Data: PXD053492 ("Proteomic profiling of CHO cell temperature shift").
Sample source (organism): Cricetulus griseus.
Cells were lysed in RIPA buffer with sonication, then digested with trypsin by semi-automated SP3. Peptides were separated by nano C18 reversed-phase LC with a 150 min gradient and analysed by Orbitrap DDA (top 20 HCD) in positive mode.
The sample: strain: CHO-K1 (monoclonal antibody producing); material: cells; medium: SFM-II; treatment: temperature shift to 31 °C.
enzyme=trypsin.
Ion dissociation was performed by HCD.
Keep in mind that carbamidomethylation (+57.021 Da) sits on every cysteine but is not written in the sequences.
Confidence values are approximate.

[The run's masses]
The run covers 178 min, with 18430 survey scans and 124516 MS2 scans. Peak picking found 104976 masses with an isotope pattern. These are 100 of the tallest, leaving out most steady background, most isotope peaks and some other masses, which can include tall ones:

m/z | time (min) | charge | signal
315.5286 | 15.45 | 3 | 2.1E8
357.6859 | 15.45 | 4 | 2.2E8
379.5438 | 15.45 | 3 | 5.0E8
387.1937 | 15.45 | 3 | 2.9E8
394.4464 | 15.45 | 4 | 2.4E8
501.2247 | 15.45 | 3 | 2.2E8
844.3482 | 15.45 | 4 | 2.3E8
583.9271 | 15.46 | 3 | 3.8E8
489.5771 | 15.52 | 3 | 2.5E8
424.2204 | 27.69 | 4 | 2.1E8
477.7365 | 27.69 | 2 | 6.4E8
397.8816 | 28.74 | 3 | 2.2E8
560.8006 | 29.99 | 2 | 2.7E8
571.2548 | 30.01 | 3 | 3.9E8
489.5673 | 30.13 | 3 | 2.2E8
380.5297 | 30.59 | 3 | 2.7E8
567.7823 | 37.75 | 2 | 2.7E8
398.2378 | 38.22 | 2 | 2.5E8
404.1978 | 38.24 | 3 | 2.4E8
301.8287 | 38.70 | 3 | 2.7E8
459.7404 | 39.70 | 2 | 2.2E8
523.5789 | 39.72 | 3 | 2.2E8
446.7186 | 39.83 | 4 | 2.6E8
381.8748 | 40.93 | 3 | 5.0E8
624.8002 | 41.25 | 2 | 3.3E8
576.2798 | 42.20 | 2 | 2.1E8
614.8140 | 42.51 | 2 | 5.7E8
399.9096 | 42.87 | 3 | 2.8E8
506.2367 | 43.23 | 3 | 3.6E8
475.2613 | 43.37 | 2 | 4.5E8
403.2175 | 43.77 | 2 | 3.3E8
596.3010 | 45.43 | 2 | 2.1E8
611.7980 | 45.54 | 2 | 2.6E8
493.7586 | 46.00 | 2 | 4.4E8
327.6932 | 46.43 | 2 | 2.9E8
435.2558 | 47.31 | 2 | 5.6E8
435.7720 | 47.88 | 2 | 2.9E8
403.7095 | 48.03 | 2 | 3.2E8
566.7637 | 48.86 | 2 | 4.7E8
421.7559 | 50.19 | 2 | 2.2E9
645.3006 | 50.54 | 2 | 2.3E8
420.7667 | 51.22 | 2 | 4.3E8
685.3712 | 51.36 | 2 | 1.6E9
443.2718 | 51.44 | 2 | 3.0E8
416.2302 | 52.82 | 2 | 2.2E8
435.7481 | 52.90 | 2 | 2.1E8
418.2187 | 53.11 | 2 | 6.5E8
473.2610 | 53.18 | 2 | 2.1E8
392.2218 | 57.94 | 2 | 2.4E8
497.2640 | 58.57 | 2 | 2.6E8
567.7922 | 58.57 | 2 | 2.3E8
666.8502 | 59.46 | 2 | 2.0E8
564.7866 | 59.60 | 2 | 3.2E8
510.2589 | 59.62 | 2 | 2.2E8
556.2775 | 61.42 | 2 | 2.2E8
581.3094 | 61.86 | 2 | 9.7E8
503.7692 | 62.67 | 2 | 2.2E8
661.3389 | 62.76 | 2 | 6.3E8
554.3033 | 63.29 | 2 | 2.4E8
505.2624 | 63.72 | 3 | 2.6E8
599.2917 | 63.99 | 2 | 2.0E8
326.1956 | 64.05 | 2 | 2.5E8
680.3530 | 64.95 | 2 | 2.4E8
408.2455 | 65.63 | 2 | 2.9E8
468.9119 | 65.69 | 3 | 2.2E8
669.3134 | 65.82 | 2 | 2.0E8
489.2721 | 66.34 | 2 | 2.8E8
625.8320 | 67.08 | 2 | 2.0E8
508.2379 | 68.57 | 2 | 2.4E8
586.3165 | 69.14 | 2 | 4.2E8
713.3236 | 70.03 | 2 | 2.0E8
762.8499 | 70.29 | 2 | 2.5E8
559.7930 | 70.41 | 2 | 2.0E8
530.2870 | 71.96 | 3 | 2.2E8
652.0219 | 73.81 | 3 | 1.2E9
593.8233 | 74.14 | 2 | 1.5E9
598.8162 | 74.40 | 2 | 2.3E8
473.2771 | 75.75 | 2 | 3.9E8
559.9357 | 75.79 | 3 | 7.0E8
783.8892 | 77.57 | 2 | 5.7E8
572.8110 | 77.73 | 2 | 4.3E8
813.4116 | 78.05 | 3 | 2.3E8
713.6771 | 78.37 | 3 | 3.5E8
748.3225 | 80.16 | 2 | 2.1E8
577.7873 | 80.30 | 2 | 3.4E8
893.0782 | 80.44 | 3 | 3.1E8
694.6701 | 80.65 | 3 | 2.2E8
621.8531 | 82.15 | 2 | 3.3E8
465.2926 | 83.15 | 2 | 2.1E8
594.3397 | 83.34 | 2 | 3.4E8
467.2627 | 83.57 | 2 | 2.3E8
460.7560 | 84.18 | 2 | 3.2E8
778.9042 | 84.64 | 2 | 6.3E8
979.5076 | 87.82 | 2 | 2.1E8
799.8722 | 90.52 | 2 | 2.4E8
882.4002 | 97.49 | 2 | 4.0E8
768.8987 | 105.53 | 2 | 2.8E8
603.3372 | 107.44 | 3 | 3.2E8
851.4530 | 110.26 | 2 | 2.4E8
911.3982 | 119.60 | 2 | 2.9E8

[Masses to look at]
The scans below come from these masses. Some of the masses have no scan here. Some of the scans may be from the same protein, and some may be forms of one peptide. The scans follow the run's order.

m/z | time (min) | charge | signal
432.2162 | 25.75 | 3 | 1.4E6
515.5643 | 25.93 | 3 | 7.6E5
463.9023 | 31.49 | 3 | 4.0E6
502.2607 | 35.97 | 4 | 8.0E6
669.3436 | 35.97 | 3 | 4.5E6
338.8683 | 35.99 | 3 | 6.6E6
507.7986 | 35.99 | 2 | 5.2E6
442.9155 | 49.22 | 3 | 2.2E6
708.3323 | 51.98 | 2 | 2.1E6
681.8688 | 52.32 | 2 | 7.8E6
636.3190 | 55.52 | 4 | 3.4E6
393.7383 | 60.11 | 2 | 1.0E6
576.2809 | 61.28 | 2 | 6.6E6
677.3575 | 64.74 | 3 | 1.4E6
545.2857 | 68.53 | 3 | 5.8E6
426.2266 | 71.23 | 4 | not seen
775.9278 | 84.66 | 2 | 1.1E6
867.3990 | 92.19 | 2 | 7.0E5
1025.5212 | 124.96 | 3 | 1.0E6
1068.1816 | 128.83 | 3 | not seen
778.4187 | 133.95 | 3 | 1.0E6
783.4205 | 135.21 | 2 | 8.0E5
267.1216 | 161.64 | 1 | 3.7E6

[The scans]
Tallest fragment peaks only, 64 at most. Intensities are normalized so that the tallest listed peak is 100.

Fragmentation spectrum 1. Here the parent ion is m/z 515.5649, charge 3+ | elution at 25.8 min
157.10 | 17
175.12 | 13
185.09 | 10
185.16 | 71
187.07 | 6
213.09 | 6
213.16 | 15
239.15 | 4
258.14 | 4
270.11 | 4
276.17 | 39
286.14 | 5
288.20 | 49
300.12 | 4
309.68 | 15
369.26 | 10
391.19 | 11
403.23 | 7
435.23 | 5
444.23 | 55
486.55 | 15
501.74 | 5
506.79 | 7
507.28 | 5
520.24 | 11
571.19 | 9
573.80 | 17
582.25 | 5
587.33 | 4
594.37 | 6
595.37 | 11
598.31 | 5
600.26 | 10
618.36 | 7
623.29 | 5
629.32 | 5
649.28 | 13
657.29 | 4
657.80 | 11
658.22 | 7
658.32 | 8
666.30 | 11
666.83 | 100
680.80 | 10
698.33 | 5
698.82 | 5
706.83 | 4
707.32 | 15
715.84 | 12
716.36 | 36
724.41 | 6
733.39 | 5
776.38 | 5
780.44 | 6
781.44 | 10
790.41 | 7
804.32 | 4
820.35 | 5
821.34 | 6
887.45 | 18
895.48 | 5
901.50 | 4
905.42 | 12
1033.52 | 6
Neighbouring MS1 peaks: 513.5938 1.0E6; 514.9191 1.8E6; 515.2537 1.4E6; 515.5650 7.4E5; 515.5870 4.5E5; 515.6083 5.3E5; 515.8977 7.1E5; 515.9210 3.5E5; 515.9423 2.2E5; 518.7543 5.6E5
Assigned peaks:
a2 157.10
y1 175.12
b2 185.09
int(DPG) 270.11
y2 288.20
b3 300.12
y5^2 309.68
y3 403.23
y8-H2O^2 435.23
y8^2 444.23
y13^3 486.55
y9^2 501.74
int(PGDSKD) 600.26
y5 618.36
y11^2 623.29
b6 658.22
y12^2 680.80
y6-NH3 716.36
y6 733.39
y7 790.41
Putative peptide: SPDNEDPGDSKDIR
ID confidence: confident
Source protein: Golgi phosphoprotein 3-like (Golph3l, G3H2X3)
Likely also present: IVRPGAEGNEEDTR (3+, m/z 514.92): b2 213.16, y2 276.17, b3 369.26, y3 391.19, y4 520.24, b6 594.37, y5 649.28, b8 780.44, y7 820.35

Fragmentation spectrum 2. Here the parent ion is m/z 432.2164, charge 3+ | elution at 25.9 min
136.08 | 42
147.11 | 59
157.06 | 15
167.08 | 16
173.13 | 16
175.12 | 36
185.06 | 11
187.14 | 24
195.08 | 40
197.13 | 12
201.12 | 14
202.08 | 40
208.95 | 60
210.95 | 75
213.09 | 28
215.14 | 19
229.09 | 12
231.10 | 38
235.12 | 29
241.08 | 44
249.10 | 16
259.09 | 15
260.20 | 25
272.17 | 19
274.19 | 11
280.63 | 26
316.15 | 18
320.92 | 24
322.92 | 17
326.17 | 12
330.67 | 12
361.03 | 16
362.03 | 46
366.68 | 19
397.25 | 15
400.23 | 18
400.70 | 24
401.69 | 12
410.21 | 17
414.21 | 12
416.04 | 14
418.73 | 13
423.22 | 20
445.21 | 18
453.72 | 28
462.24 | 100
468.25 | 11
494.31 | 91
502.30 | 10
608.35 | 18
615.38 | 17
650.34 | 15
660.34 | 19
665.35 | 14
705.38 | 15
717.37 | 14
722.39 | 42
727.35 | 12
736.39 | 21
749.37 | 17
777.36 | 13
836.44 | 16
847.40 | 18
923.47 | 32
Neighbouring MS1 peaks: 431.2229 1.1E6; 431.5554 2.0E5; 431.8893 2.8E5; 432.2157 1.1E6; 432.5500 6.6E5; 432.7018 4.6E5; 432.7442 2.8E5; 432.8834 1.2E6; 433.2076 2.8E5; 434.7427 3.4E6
Assigned peaks:
y1 147.11
a2 231.10
b2-H2O 241.08
b2 259.09
y2 260.20
y3 397.25
y7-NH3^2 410.21
y7^2 418.73
y8-NH3^2 453.72
y8^2 462.24
y4 494.31
y5 608.35
y6 722.39
y7 836.44
y8 923.47
Putative peptide: EEISNNNPHLK
ID confidence: confident
Source protein: GrpE protein homolog (I79_002045, G3GWC4)

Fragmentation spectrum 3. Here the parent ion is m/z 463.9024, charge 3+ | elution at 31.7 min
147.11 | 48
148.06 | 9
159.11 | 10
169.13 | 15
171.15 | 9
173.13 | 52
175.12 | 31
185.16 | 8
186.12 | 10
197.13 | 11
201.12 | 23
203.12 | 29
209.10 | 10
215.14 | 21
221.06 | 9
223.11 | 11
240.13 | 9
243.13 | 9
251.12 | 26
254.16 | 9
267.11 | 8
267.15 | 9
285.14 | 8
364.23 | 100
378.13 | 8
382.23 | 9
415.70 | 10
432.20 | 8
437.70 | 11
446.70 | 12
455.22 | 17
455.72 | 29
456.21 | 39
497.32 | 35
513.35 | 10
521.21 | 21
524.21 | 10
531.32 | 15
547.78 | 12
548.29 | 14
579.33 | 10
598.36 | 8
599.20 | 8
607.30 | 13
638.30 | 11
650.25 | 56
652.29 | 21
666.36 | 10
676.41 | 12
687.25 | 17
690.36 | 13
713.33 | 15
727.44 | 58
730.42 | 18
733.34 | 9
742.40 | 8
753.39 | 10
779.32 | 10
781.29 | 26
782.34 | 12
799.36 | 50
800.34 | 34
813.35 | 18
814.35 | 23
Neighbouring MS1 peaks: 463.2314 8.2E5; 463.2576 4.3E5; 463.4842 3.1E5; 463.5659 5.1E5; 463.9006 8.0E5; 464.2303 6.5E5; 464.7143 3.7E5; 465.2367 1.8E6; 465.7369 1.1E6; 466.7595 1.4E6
Assigned peaks:
y1 175.12
b2 209.10
b5 524.21
y5 579.33
y6 666.36
y7 753.39
Putative peptide: AHAEDLSSGPLHR
ID confidence: likely
Source protein: Tyrosine-protein kinase (Fer, G3H552), if the peptide is right

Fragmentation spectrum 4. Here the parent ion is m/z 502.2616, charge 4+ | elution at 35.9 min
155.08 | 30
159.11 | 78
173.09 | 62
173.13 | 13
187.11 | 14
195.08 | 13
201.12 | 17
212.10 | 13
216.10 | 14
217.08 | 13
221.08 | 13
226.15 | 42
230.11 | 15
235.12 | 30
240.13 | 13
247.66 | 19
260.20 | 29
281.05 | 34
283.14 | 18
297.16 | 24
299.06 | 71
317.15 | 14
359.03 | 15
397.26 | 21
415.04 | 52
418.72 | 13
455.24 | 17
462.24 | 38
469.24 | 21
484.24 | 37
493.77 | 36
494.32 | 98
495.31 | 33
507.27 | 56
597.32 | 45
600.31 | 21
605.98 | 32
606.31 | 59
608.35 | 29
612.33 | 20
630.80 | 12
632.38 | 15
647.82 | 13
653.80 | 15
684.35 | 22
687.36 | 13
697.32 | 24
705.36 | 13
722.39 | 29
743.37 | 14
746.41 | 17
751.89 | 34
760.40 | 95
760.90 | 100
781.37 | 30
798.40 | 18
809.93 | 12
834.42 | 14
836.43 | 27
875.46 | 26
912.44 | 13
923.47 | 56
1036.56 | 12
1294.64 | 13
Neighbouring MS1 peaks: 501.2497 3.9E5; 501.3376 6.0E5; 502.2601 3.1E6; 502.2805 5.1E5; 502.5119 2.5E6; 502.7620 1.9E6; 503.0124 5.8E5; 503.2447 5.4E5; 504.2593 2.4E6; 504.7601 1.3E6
Relative to scan 2, this peptide measures about 711.39 Da heavier. The peaks in common include that scan's y3, y4, y5, y6, y7, y7^2, y8 and y8^2.
Assigned peaks:
b2-H2O 155.08
b2 173.09
y4^2 247.66
y2 260.20
b3-H2O 283.14
int(TQS) 317.15
y3 397.26
y7^2 418.72
y8^2 462.24
b5-H2O 469.24
int(PKEE) 484.24
y4 494.32
y13^3 507.27
y5 608.35
y11^2 647.82
int(PKEEIS) 684.35
y6-NH3 705.36
y6 722.39
y13-NH3^2 751.89
y13^2 760.40
y13^2 13C 760.90
y14^2 809.93
y7 836.43
y8 923.47
y9 1036.56
y11 1294.64
Putative peptide: ATQSVPKEEISNNNPHLK
ID confidence: confident
Source protein: GrpE protein homolog (I79_002045, G3GWC4)

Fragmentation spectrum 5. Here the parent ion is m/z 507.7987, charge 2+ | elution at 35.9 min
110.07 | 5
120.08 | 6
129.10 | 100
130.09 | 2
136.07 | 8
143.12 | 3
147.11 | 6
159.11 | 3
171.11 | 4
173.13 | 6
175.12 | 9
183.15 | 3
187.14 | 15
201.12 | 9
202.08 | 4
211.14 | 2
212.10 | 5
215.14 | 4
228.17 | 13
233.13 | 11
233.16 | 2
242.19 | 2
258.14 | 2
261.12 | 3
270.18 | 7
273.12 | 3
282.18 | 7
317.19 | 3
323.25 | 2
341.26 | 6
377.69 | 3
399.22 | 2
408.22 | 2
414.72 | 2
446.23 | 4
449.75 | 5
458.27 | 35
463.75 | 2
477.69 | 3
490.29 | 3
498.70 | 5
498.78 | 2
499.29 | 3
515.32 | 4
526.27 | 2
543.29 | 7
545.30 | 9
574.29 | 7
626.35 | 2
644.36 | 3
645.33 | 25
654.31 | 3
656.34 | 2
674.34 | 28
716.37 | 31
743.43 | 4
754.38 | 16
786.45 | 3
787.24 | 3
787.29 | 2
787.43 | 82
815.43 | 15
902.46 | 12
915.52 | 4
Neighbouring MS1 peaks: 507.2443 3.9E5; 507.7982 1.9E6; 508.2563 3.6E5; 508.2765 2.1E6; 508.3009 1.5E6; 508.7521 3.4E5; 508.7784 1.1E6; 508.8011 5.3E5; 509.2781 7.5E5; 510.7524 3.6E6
Assigned peaks:
y1 175.12
b2-NH3 211.14
b2 228.17
b3-H2O 323.25
b3 341.26
y7-NH3^2 449.75
y7^2 458.27
precursor-NH3^2 499.29
y4 545.30
y5-H2O 656.34
y5 674.34
y6 787.43
y7 915.52
Putative peptide: VKLEEQLR
ID confidence: confident
Source protein: GrpE protein homolog (I79_002045, G3GWC4)
Likely also present: LSVAAQEAAR (2+, m/z 508.28): b2 201.12, y3 317.19, y4 446.23, y5 574.29, y6 645.33, y7 716.37, y8 815.43, y9 902.46

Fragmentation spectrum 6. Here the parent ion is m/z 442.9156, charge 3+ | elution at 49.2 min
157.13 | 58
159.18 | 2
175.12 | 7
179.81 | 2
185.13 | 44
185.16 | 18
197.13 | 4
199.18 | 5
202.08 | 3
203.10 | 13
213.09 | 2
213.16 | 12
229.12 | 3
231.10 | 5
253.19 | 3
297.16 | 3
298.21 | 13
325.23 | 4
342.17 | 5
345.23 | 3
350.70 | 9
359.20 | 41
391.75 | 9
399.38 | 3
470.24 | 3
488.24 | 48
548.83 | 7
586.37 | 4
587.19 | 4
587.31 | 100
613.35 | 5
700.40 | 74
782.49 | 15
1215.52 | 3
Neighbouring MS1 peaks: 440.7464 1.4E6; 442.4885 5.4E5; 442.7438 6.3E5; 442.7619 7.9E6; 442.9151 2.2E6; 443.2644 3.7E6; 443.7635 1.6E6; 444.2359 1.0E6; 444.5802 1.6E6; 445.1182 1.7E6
Assigned peaks:
y1 175.12
a2 203.10
b2-H2O 213.09
b2 231.10
int(PVK) 325.23
y3-NH3 342.17
y3 359.20
y7^2 391.75
y10^2 548.83
y5 586.37
y11^2 613.35
y7 782.49
Putative peptide: TENSLPVKVPSR
ID confidence: confident
Source protein: GRB10-interacting GYF protein 2 isoform X1 (Gigyf2, G3I9L4)
Likely also present: ALIVEPSR (2+, m/z 442.76): b2 185.13, b3 298.21, y4 488.24, y5 587.31, y6 700.40

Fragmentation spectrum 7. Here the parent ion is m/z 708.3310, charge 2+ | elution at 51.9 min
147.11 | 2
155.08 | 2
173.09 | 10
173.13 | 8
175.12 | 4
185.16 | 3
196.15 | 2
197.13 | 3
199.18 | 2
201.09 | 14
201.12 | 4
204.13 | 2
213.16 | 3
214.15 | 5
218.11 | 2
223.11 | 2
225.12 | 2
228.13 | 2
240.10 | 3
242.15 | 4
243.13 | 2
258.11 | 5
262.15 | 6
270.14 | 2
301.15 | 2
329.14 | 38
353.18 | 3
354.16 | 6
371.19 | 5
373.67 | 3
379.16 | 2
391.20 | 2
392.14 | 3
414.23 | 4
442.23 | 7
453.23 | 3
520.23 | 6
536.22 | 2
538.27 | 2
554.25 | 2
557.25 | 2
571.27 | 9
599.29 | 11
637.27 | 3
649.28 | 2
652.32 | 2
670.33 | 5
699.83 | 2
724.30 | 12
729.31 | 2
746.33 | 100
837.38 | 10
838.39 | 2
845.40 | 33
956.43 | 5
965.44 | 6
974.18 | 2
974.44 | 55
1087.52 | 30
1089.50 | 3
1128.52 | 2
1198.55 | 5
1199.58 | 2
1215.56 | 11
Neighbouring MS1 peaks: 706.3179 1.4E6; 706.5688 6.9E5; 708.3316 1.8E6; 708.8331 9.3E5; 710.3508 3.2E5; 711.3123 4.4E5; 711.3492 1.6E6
Assigned peaks:
a2 173.09
y1 175.12
int(VP) 197.13
b2 201.09
int(QI-CO) 214.15
int(IE-H2O) 225.12
int(EQ-H2O) 240.10
int(QI) 242.15
int(IE) 243.13
int(EQ) 258.11
y2 262.15
a3 301.15
b3 329.14
int(EQI-H2O) 353.18
int(EQI) 371.19
y6^2 373.67
y3 391.20
a4 414.23
b4 442.23
y4 520.23
b5-NH3 554.25
b5 571.27
y10-H2O^2 599.29
y5 649.28
b6-H2O 652.32
b6 670.33
y6 746.33
y7 845.40
y8-H2O 956.43
y8 974.44
y9 1087.52
y10-NH3 1198.55
Putative peptide: AEQIEVPEEESR
ID confidence: confident
Source protein: GRB10-interacting GYF protein 2 isoform X1 (Gigyf2, G3I9L4)

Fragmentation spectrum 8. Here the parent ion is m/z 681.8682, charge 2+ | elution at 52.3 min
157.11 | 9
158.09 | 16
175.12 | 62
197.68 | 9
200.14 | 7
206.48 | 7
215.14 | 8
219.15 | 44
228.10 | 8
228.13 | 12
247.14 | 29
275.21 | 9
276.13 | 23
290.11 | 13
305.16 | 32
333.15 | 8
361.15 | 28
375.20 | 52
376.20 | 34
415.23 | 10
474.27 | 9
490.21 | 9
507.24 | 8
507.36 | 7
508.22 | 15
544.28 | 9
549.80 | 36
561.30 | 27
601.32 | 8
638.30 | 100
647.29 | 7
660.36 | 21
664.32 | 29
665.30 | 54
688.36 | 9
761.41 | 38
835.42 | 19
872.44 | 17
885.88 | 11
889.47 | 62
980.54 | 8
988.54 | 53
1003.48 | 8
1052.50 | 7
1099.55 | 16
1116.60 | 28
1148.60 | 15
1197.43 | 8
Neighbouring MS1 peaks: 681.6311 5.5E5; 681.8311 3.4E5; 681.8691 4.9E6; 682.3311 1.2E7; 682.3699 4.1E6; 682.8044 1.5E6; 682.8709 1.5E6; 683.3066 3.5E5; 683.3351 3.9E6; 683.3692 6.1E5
Assigned peaks:
int(QV-CO) 200.14
a2 219.15
int(QV) 228.13
b2 247.14
int(FQ) 276.13
b3 375.20
y4-H2O 415.23
b4 474.27
y10-H2O^2 549.80
y5 561.30
y6 660.36
y7 761.41
y8-NH3 872.44
y8 889.47
y9 988.54
y10 1116.60
Putative peptide: VFQVQTVQQASK
ID confidence: confident
Source protein: Latexin (Lxn, G3I519)

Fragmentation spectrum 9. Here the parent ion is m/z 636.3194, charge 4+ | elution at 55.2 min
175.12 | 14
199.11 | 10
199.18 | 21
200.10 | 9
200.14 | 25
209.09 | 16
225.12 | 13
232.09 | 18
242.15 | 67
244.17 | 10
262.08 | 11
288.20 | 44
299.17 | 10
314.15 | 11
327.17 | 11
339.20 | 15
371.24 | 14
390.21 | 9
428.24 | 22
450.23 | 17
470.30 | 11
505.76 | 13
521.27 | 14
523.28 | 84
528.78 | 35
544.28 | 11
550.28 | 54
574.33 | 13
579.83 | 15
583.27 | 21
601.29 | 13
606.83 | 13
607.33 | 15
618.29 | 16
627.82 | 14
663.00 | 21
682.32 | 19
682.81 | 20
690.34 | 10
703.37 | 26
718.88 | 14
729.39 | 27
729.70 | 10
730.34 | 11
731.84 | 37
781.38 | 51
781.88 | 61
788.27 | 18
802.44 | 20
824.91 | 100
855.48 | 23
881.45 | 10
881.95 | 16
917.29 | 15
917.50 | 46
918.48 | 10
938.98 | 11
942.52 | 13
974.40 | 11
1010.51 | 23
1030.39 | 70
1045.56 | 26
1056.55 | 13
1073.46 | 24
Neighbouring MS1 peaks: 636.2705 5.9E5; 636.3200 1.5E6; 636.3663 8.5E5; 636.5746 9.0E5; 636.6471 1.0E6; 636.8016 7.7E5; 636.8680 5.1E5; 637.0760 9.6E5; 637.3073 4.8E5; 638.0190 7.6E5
Assigned peaks:
y1 175.12
a2 199.11
b2-H2O 209.09
int(AQN) 314.15
int(PLQ) 339.20
y3 371.24
y7^2 428.24
b4-H2O 450.23
b5-H2O 521.27
y15^3 550.28
y11^2 606.83
y11^2 13C 607.33
y13^2 718.88
b7 781.38
y15^2 824.91
y7 855.48
y16^2 881.45
y16^2 13C 881.95
y8 942.52
Putative peptide: EPLQAQNIPDSHGNVSPQMKPVR
ID confidence: probable
Source protein: Latexin (Lxn, G3I519)

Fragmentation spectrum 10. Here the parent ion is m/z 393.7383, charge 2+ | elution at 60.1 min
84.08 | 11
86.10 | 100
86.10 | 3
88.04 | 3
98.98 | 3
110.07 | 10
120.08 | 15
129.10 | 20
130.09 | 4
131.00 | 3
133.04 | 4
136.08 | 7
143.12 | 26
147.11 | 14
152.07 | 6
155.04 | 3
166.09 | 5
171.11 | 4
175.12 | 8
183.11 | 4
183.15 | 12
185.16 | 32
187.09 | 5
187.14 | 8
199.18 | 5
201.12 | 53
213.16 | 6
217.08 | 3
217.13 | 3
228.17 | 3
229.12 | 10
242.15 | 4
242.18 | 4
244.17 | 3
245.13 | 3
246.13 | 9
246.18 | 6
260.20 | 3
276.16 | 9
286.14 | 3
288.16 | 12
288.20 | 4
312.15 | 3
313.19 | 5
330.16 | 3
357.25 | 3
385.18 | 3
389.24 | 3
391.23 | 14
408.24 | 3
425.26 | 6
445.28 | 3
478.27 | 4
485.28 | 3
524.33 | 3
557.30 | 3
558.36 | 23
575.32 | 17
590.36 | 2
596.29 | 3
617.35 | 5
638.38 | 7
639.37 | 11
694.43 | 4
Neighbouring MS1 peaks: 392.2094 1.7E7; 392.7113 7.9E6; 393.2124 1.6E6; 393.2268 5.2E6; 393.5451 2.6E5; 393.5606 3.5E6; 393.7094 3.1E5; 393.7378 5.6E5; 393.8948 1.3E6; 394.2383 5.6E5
Assigned peaks:
Imm-K-NH3 84.08
Imm-L/I 86.10
a1 88.04
y1-H2O 129.10
y1-NH3 130.09
y1 147.11
a2 201.12
y2-H2O 228.17
b2 229.12
y2 246.18
int(LAQ) 313.19
y4 445.28
y5 558.36
Putative peptide: DILAQVK
ID confidence: unlikely
Lower-ranked matches: DILQAVK (unlikely)

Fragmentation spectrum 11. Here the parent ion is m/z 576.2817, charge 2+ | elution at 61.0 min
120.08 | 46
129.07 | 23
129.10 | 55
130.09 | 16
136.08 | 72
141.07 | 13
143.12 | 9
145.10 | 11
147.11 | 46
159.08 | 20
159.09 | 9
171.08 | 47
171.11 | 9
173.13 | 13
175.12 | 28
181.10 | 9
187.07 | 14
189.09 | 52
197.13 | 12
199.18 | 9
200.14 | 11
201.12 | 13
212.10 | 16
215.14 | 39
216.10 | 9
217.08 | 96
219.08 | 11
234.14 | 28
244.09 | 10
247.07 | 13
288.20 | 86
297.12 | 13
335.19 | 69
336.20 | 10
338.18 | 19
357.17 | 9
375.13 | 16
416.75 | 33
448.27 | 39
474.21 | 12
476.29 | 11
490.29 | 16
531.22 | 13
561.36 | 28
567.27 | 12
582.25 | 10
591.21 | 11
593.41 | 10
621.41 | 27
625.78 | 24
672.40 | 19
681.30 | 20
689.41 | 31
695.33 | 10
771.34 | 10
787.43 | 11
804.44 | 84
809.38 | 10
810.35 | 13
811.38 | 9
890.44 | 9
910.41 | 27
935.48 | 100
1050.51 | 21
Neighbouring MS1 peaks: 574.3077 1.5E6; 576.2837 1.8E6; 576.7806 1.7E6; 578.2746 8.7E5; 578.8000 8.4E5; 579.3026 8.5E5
Assigned peaks:
y1-H2O 129.10
y1-NH3 130.09
y1 147.11
a2 189.09
int(IT-H2O) 197.13
int(IT) 215.14
int(DQ-CO) 216.10
b2 217.08
int(DM-CO) 219.08
y2 234.14
int(DQ) 244.09
int(DM) 247.07
y3 335.19
int(DQI) 357.17
int(MDQ) 375.13
y4 448.27
y5 561.36
precursor-H2O^2 567.27
b5 591.21
y6-NH3 672.40
y6 689.41
y7 804.44
y8 935.48
y9 1050.51
Putative peptide: TDMDQIITSK
ID confidence: confident
Source protein: Niban apoptosis regulator 2 (Niban2, A0A8C2M9G1)

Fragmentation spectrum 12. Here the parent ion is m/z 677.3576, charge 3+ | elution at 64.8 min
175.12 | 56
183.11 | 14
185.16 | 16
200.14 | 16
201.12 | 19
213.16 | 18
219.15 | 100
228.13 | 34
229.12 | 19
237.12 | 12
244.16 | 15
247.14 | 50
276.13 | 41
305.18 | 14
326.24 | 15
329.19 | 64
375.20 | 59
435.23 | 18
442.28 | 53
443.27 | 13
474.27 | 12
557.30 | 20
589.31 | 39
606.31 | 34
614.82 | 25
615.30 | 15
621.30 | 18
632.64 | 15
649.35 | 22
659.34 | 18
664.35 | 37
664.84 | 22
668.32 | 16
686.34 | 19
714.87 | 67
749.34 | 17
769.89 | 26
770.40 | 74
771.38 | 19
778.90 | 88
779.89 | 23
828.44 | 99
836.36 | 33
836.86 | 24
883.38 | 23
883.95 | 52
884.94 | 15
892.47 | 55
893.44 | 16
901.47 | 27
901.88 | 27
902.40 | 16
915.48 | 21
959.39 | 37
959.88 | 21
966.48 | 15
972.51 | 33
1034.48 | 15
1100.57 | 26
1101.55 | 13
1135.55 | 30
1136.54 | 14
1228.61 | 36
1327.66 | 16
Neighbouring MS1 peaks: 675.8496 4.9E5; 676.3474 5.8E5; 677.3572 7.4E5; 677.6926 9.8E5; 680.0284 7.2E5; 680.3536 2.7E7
Relative to scan 8, the neutral mass is about 667.33 Da heavier. Recurring here: scan 8's b2, b3 and b4. Shifted by that mass: that scan's y5 to 1228.61 (y11 here).
Assigned peaks:
y1 175.12
int(TV-H2O) 183.11
int(QV-CO) 200.14
int(TV) 201.12
a2 219.15
int(QV) 228.13
int(DI) 229.12
b2 247.14
int(FQ) 276.13
y3 329.19
b3 375.20
y4 442.28
b4 474.27
y5 557.30
y11-NH3^2 606.31
y11^2 614.82
y12^2 664.35
y6 686.34
y13^2 714.87
y14-H2O^2 769.89
y14-NH3^2 770.40
y14^2 778.90
y15^2 828.44
y16-NH3^2 883.95
y16^2 892.47
y8 901.47
y9 972.51
y10 1100.57
y11 1228.61
Putative peptide: VFQVQTVQQASKEDIPGR
ID confidence: confident
Source protein: Latexin (Lxn, G3I519)

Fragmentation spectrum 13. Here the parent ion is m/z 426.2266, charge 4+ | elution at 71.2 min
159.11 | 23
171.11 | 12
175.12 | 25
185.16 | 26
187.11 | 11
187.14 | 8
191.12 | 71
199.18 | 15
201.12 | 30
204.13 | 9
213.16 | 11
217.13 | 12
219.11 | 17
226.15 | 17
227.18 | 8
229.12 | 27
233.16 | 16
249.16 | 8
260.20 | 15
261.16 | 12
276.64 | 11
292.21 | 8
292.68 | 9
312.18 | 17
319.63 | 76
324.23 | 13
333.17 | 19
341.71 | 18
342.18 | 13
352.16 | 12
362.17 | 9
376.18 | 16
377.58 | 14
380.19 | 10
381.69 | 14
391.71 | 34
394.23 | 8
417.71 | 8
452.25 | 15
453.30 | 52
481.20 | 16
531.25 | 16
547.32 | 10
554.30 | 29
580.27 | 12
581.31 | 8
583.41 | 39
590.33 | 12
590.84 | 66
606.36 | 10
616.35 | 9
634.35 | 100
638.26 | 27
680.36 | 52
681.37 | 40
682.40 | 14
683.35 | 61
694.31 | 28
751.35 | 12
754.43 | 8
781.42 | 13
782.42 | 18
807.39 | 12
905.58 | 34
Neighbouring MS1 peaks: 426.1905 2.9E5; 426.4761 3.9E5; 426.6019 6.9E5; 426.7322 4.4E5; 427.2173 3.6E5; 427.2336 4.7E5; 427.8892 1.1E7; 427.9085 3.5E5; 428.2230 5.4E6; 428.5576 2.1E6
Assigned peaks:
y1 175.12
a2 187.11
y2 312.18
y5-H2O^2 333.17
y5^2 342.18
b3 352.16
int(EIH) 380.19
y6^2 391.71
b4 481.20
y4 554.30
b5 580.27
y5 683.35
b6 694.31
y6 782.42
b7 807.39
Putative peptide: VDHEVNLLVEEIHR
ID confidence: confident
Source protein: Costars family protein ABRACL (H671_2g6148, A0A061IF15)

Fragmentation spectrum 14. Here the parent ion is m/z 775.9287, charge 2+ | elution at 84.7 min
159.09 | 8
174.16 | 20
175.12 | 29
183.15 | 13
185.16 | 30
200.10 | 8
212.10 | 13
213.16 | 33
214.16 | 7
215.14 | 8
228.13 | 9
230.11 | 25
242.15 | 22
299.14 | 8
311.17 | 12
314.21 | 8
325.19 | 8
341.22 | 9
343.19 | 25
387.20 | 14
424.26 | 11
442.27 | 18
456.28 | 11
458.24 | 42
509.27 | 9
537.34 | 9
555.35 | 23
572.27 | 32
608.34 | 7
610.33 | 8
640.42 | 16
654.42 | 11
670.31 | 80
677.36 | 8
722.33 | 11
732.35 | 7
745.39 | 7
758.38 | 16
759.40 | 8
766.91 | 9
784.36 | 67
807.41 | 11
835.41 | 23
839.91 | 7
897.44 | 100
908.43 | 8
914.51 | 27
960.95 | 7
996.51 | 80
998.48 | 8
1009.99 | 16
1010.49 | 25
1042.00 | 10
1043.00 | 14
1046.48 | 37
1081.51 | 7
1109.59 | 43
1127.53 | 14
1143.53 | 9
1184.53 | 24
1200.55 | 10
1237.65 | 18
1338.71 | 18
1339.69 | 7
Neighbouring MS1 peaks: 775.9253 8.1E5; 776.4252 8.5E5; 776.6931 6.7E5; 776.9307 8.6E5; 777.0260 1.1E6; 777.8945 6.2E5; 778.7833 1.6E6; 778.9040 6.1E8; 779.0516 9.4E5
Assigned peaks:
y1 175.12
a2 185.16
int(NP) 212.10
b2 213.16
int(QL-CO) 214.16
int(LT) 215.14
int(LN) 228.13
int(TQ) 230.11
int(QL) 242.15
b3 314.21
int(LNP) 325.19
int(QLV) 341.22
int(LTQ) 343.19
y3 387.20
b4-H2O 424.26
b4 442.27
int(LTQL) 456.28
y4 458.24
b5-H2O 537.34
b5 555.35
y11-H2O^2 610.33
b6 654.42
y6 670.31
y7 784.36
y8 897.44
y9 996.51
y10 1109.59
y11 1237.65
y12 1338.71
Putative peptide: VLTQLVLNPDAPDR
ID confidence: confident
Source protein: RNA polymerase II subunit A C-terminal domain phosphatase (A0A8C2MS52)

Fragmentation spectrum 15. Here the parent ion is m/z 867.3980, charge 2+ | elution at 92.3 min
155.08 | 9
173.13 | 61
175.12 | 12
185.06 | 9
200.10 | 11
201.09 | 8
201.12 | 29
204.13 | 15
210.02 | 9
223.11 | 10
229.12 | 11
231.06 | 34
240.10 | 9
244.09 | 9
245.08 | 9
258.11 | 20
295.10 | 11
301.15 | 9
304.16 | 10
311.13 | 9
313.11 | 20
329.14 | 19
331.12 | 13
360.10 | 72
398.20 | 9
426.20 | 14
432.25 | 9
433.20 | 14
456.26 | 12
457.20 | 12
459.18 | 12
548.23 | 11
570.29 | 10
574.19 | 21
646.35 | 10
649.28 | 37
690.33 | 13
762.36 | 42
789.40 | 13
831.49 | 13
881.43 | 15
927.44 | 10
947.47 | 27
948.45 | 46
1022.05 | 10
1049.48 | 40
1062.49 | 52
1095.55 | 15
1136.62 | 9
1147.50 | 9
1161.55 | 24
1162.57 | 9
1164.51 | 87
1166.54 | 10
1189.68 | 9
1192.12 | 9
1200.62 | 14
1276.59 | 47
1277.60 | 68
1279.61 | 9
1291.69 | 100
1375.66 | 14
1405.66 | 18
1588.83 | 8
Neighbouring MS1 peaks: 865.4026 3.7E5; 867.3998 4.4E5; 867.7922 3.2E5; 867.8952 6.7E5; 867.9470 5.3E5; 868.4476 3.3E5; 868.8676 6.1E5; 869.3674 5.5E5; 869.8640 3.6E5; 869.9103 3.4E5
Assigned peaks:
y1 175.12
b3 200.10
int(GAE-H2O) 240.10
int(GAE) 258.11
a4 301.15
y2 304.16
b4-H2O 311.13
b4 329.14
y3 433.20
b5 457.20
y4 548.23
b6 570.29
y5 649.28
y6 762.36
y7 948.45
y8 1049.48
y9-NH3 1147.50
y9 1164.51
y10 1277.60
y11 1405.66
Putative peptide: AGAEQLDTWLTDEER
ID confidence: confident
Source protein: Tumor necrosis factor receptor type 1-associated DEATH domain protein (Tradd, A0A061I729)
Likely also present: EGGSIPVTLTFQEATGK (2+, m/z 867.95): y2 204.13, b3 244.09, b4 331.12, y8 881.43, y12 1291.69

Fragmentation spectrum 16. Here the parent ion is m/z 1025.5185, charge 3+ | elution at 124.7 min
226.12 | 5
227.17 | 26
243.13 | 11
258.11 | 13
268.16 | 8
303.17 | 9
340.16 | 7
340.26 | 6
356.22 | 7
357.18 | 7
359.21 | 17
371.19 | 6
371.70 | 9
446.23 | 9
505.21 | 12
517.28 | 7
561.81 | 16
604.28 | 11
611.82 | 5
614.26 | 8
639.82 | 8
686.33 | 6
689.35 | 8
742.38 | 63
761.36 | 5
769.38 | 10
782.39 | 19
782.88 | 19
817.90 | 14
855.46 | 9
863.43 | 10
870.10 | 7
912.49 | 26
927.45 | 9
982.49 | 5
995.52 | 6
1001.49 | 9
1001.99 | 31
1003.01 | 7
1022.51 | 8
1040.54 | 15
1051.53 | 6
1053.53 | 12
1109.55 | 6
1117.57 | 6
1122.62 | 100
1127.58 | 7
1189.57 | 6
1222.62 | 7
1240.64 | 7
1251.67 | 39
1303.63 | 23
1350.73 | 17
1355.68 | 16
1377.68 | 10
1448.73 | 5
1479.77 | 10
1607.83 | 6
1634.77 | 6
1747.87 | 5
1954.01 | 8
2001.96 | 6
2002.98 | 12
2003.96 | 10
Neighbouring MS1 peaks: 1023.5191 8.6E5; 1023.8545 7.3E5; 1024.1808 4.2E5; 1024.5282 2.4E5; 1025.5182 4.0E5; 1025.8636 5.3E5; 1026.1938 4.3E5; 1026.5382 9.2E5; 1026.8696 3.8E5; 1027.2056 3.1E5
Assigned peaks:
b2 227.17
b3 340.26
y18^2 1001.99
y19^2 1051.53
y10 1117.57
y21^2 1189.57
y23^2 1303.63
y18 2002.98
Putative peptide: LLLEPMFEVPN[Deamidated]SDIVCVEVDKDVVEGK
ID confidence: possible
Source protein: ATP-dependent clpX-like chaperone, mitochondrial (Clpx, A0A8C2QM19), if the peptide is right

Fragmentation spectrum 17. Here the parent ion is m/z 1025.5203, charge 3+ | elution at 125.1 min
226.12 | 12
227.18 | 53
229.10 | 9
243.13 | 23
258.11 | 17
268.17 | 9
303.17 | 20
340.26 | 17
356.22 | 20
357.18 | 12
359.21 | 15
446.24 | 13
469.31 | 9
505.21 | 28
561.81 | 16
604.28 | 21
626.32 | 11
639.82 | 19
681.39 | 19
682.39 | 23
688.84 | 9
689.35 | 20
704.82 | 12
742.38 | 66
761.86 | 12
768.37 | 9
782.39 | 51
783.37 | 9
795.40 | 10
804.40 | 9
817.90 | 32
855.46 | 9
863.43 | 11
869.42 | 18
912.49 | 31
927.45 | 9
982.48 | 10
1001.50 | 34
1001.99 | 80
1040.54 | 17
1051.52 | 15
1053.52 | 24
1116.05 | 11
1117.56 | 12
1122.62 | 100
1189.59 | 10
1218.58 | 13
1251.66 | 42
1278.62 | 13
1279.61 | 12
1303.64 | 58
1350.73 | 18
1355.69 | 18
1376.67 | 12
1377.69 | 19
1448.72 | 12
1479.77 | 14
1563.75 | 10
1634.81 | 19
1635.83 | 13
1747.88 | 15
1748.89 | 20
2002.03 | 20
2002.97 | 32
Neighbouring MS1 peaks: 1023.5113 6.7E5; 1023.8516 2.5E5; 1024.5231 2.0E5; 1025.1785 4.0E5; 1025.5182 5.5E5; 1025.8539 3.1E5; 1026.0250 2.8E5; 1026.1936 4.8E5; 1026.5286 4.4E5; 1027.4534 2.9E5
Assigned peaks:
b2 227.18
b3 340.26
int(LLE) 356.22
b4 469.31
int(EPMF) 505.21
int(PMFEV) 604.28
y12^2 688.84
y18^2 1001.99
y19^2 1051.52
y20^2 1116.05
y10 1117.56
y21^2 1189.59
y23^2 1303.64
y12 1376.67
y12 13C 1377.69
y18 2002.97
Putative peptide: LLLEPMFEVPN[Deamidated]SDIVCVEVDKDVVEGK
ID confidence: likely
Source protein: ATP-dependent clpX-like chaperone, mitochondrial (Clpx, A0A8C2QM19), if the peptide is right

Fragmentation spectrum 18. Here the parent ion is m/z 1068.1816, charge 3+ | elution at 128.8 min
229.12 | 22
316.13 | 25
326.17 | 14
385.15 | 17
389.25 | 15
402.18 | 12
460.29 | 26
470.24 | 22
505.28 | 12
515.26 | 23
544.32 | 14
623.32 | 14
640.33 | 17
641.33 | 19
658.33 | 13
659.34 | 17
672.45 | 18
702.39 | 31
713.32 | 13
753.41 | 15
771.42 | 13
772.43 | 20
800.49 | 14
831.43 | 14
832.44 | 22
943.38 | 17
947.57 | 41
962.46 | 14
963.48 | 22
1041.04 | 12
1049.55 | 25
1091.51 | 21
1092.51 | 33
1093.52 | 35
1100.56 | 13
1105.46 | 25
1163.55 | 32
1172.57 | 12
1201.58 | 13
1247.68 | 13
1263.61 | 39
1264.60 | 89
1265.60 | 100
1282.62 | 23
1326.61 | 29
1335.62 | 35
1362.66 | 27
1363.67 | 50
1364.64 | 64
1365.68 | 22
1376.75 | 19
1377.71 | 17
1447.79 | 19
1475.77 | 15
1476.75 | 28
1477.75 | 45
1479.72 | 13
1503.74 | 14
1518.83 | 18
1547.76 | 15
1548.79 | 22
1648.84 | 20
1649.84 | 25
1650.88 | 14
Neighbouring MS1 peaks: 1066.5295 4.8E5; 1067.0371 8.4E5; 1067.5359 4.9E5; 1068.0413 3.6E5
Assigned peaks:
y3 389.25
y4 460.29
y6 672.45
y7 800.49
y8 947.57
y20-NH3^2 1041.04
y20^2 1049.55
b11 1105.46
y12 1376.75
y13 1447.79
y14 1518.83
Putative peptide: SGEVESSAQETPQGPEAAAESNVFQLVATLR
ID confidence: probable
Source protein: Probable RNA polymerase II nuclear localization protein SLC7A6OS (A0A8C2M2J9)
Likely also present: DLVSATALVTAEMEGTQQLR (2+, m/z 1067.04): b2 229.12, y4 544.32, y6 702.39, b8 771.42, y7 831.43, y9 1091.51, y11 1263.61, y12 1362.66

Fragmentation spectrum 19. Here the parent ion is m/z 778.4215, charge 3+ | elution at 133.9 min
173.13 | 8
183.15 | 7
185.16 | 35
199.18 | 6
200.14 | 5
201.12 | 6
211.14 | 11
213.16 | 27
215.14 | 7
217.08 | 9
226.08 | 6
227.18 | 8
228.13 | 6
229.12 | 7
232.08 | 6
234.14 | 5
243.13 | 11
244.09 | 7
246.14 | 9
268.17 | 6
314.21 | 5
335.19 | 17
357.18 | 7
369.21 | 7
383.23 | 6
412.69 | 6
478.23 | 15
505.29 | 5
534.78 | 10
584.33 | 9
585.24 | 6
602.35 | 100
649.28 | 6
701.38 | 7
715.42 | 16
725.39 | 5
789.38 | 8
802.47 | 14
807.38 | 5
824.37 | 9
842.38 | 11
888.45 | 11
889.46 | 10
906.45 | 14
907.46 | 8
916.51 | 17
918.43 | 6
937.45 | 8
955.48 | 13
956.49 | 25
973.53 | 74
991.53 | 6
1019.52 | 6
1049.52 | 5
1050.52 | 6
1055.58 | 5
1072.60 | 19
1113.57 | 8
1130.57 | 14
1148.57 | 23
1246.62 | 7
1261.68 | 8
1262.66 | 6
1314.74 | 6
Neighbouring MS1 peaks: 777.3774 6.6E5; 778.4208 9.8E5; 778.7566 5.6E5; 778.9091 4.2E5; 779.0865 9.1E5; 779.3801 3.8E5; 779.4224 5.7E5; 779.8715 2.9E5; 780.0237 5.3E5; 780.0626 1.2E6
Assigned peaks:
int(SL-CO) 173.13
int(LP-CO) 183.15
a2 185.16
int(SL) 201.12
int(LP) 211.14
b2 213.16
int(LT) 215.14
y2 234.14
int(LE) 243.13
int(DQ) 244.09
int(LPG) 268.17
b3 314.21
y3 335.19
int(PGIT) 369.21
b4-H2O 383.23
y5 505.29
y6-H2O 584.33
y6 602.35
y7 715.42
b7-H2O 725.39
y8 802.47
b8-H2O 888.45
b8 906.45
y9 916.51
y10-NH3 956.49
y10 973.53
b9 1019.52
y11-NH3 1055.58
y11 1072.60
b10-H2O 1130.57
b10 1148.57
b11 1261.68
y13 1314.74
Putative peptide: VLTSVDQYLELVGNSLPGITSK
ID confidence: confident
Source protein: Niban apoptosis regulator 2 (Niban2, A0A8C2M9G1)

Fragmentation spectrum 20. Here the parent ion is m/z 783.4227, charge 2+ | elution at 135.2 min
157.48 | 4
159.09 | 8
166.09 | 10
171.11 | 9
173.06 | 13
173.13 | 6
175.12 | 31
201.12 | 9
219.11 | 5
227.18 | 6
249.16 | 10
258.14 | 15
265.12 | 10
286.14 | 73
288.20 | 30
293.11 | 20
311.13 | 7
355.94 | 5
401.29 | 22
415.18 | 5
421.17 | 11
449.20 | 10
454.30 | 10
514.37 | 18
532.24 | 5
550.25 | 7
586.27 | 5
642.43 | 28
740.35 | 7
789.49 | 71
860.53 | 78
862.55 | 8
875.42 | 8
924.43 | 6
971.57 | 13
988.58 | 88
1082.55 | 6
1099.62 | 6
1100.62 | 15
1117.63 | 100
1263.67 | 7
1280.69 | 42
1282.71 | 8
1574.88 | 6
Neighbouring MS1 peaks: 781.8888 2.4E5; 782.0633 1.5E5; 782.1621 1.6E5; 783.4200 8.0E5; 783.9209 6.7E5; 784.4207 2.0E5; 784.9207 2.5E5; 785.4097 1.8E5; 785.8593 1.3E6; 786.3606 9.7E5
Assigned peaks:
int(GL) 171.11
b2 173.06
y1 175.12
int(AF) 219.11
int(LL) 227.18
a3 258.14
int(YE-CO) 265.12
b3 286.14
y2 288.20
int(YE) 293.11
y3 401.29
int(YEQ) 421.17
b4 449.20
y4 514.37
y5 642.43
y6 789.49
y7 860.53
y8-NH3 971.57
y8 988.58
y9-H2O 1099.62
y9 1117.63
y10-NH3 1263.67
y10 1280.69
Putative peptide: DGLYEQAFQLLLR
ID confidence: probable
Source protein: Tumor necrosis factor receptor type 1-associated DEATH domain protein (Tradd, A0A061I729)

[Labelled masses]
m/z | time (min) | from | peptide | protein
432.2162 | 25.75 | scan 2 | EEISNNNPHLK | GrpE protein homolog (G3GWC4)
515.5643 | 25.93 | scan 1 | SPDNEDPGDSKDIR | Golph3l
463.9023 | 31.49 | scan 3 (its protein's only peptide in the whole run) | AHAEDLSSGPLHR (uncertain) | Fer, if the peptide is right (rests on one peptide)
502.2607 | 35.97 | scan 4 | ATQSVPKEEISNNNPHLK | GrpE protein homolog (G3GWC4)
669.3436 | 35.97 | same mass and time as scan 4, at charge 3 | ATQSVPKEEISNNNPHLK | GrpE protein homolog (G3GWC4)
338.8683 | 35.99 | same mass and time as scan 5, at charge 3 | VKLEEQLR | GrpE protein homolog (G3GWC4)
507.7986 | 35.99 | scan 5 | VKLEEQLR | GrpE protein homolog (G3GWC4)
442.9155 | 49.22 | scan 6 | TENSLPVKVPSR | Gigyf2
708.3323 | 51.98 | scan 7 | AEQIEVPEEESR | Gigyf2
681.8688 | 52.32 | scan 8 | VFQVQTVQQASK | Lxn
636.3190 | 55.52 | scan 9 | EPLQAQNIPDSHGNVSPQMKPVR | Lxn
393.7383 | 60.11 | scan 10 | DILAQVK (only a guess) | -
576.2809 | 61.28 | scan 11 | TDMDQIITSK | Niban2
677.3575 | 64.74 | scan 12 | VFQVQTVQQASKEDIPGR | Lxn
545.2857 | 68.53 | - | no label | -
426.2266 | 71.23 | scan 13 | VDHEVNLLVEEIHR | Costars family protein ABRACL (A0A061IF15)
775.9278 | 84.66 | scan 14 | VLTQLVLNPDAPDR | RNA polymerase II subunit A C-terminal domain phosphatase (A0A8C2MS52)
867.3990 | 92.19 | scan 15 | AGAEQLDTWLTDEER | Tradd
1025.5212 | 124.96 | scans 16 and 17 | LLLEPMFEVPN[Deamidated]SDIVCVEVDKDVVEGK (uncertain) | Clpx, if the peptide is right
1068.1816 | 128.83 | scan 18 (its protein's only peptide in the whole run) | SGEVESSAQETPQGPEAAAESNVFQLVATLR | Probable RNA polymerase II nuclear localization protein SLC7A6OS (A0A8C2M2J9) (rests on one peptide)
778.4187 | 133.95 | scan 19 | VLTSVDQYLELVGNSLPGITSK | Niban2
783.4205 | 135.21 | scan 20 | DGLYEQAFQLLLR | Tradd
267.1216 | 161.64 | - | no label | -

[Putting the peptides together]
- Scans 2, 4 and 5: 3 peptides of GrpE protein homolog (I79_002045, G3GWC4). These scans cover residues 119-126 and 175-192 of its 271 residues.
- Scans 6 and 7: 2 peptides of GRB10-interacting GYF protein 2 isoform X1 (Gigyf2, G3I9L4). These scans cover residues 403-426 of its 1298 residues.
- Scans 8, 9 and 12: 3 peptides of Latexin (Lxn, G3I519). These scans cover residues 31-48 and 115-137 of its 222 residues.
- Scans 11 and 19: 2 peptides of Niban apoptosis regulator 2 (Niban2, A0A8C2M9G1). These scans cover residues 124-145 and 307-316 of its 748 residues.
- Scans 15 and 20: 2 peptides of Tumor necrosis factor receptor type 1-associated DEATH domain protein (Tradd, A0A061I729). These scans cover residues 120-134 and 257-269 of its 310 residues.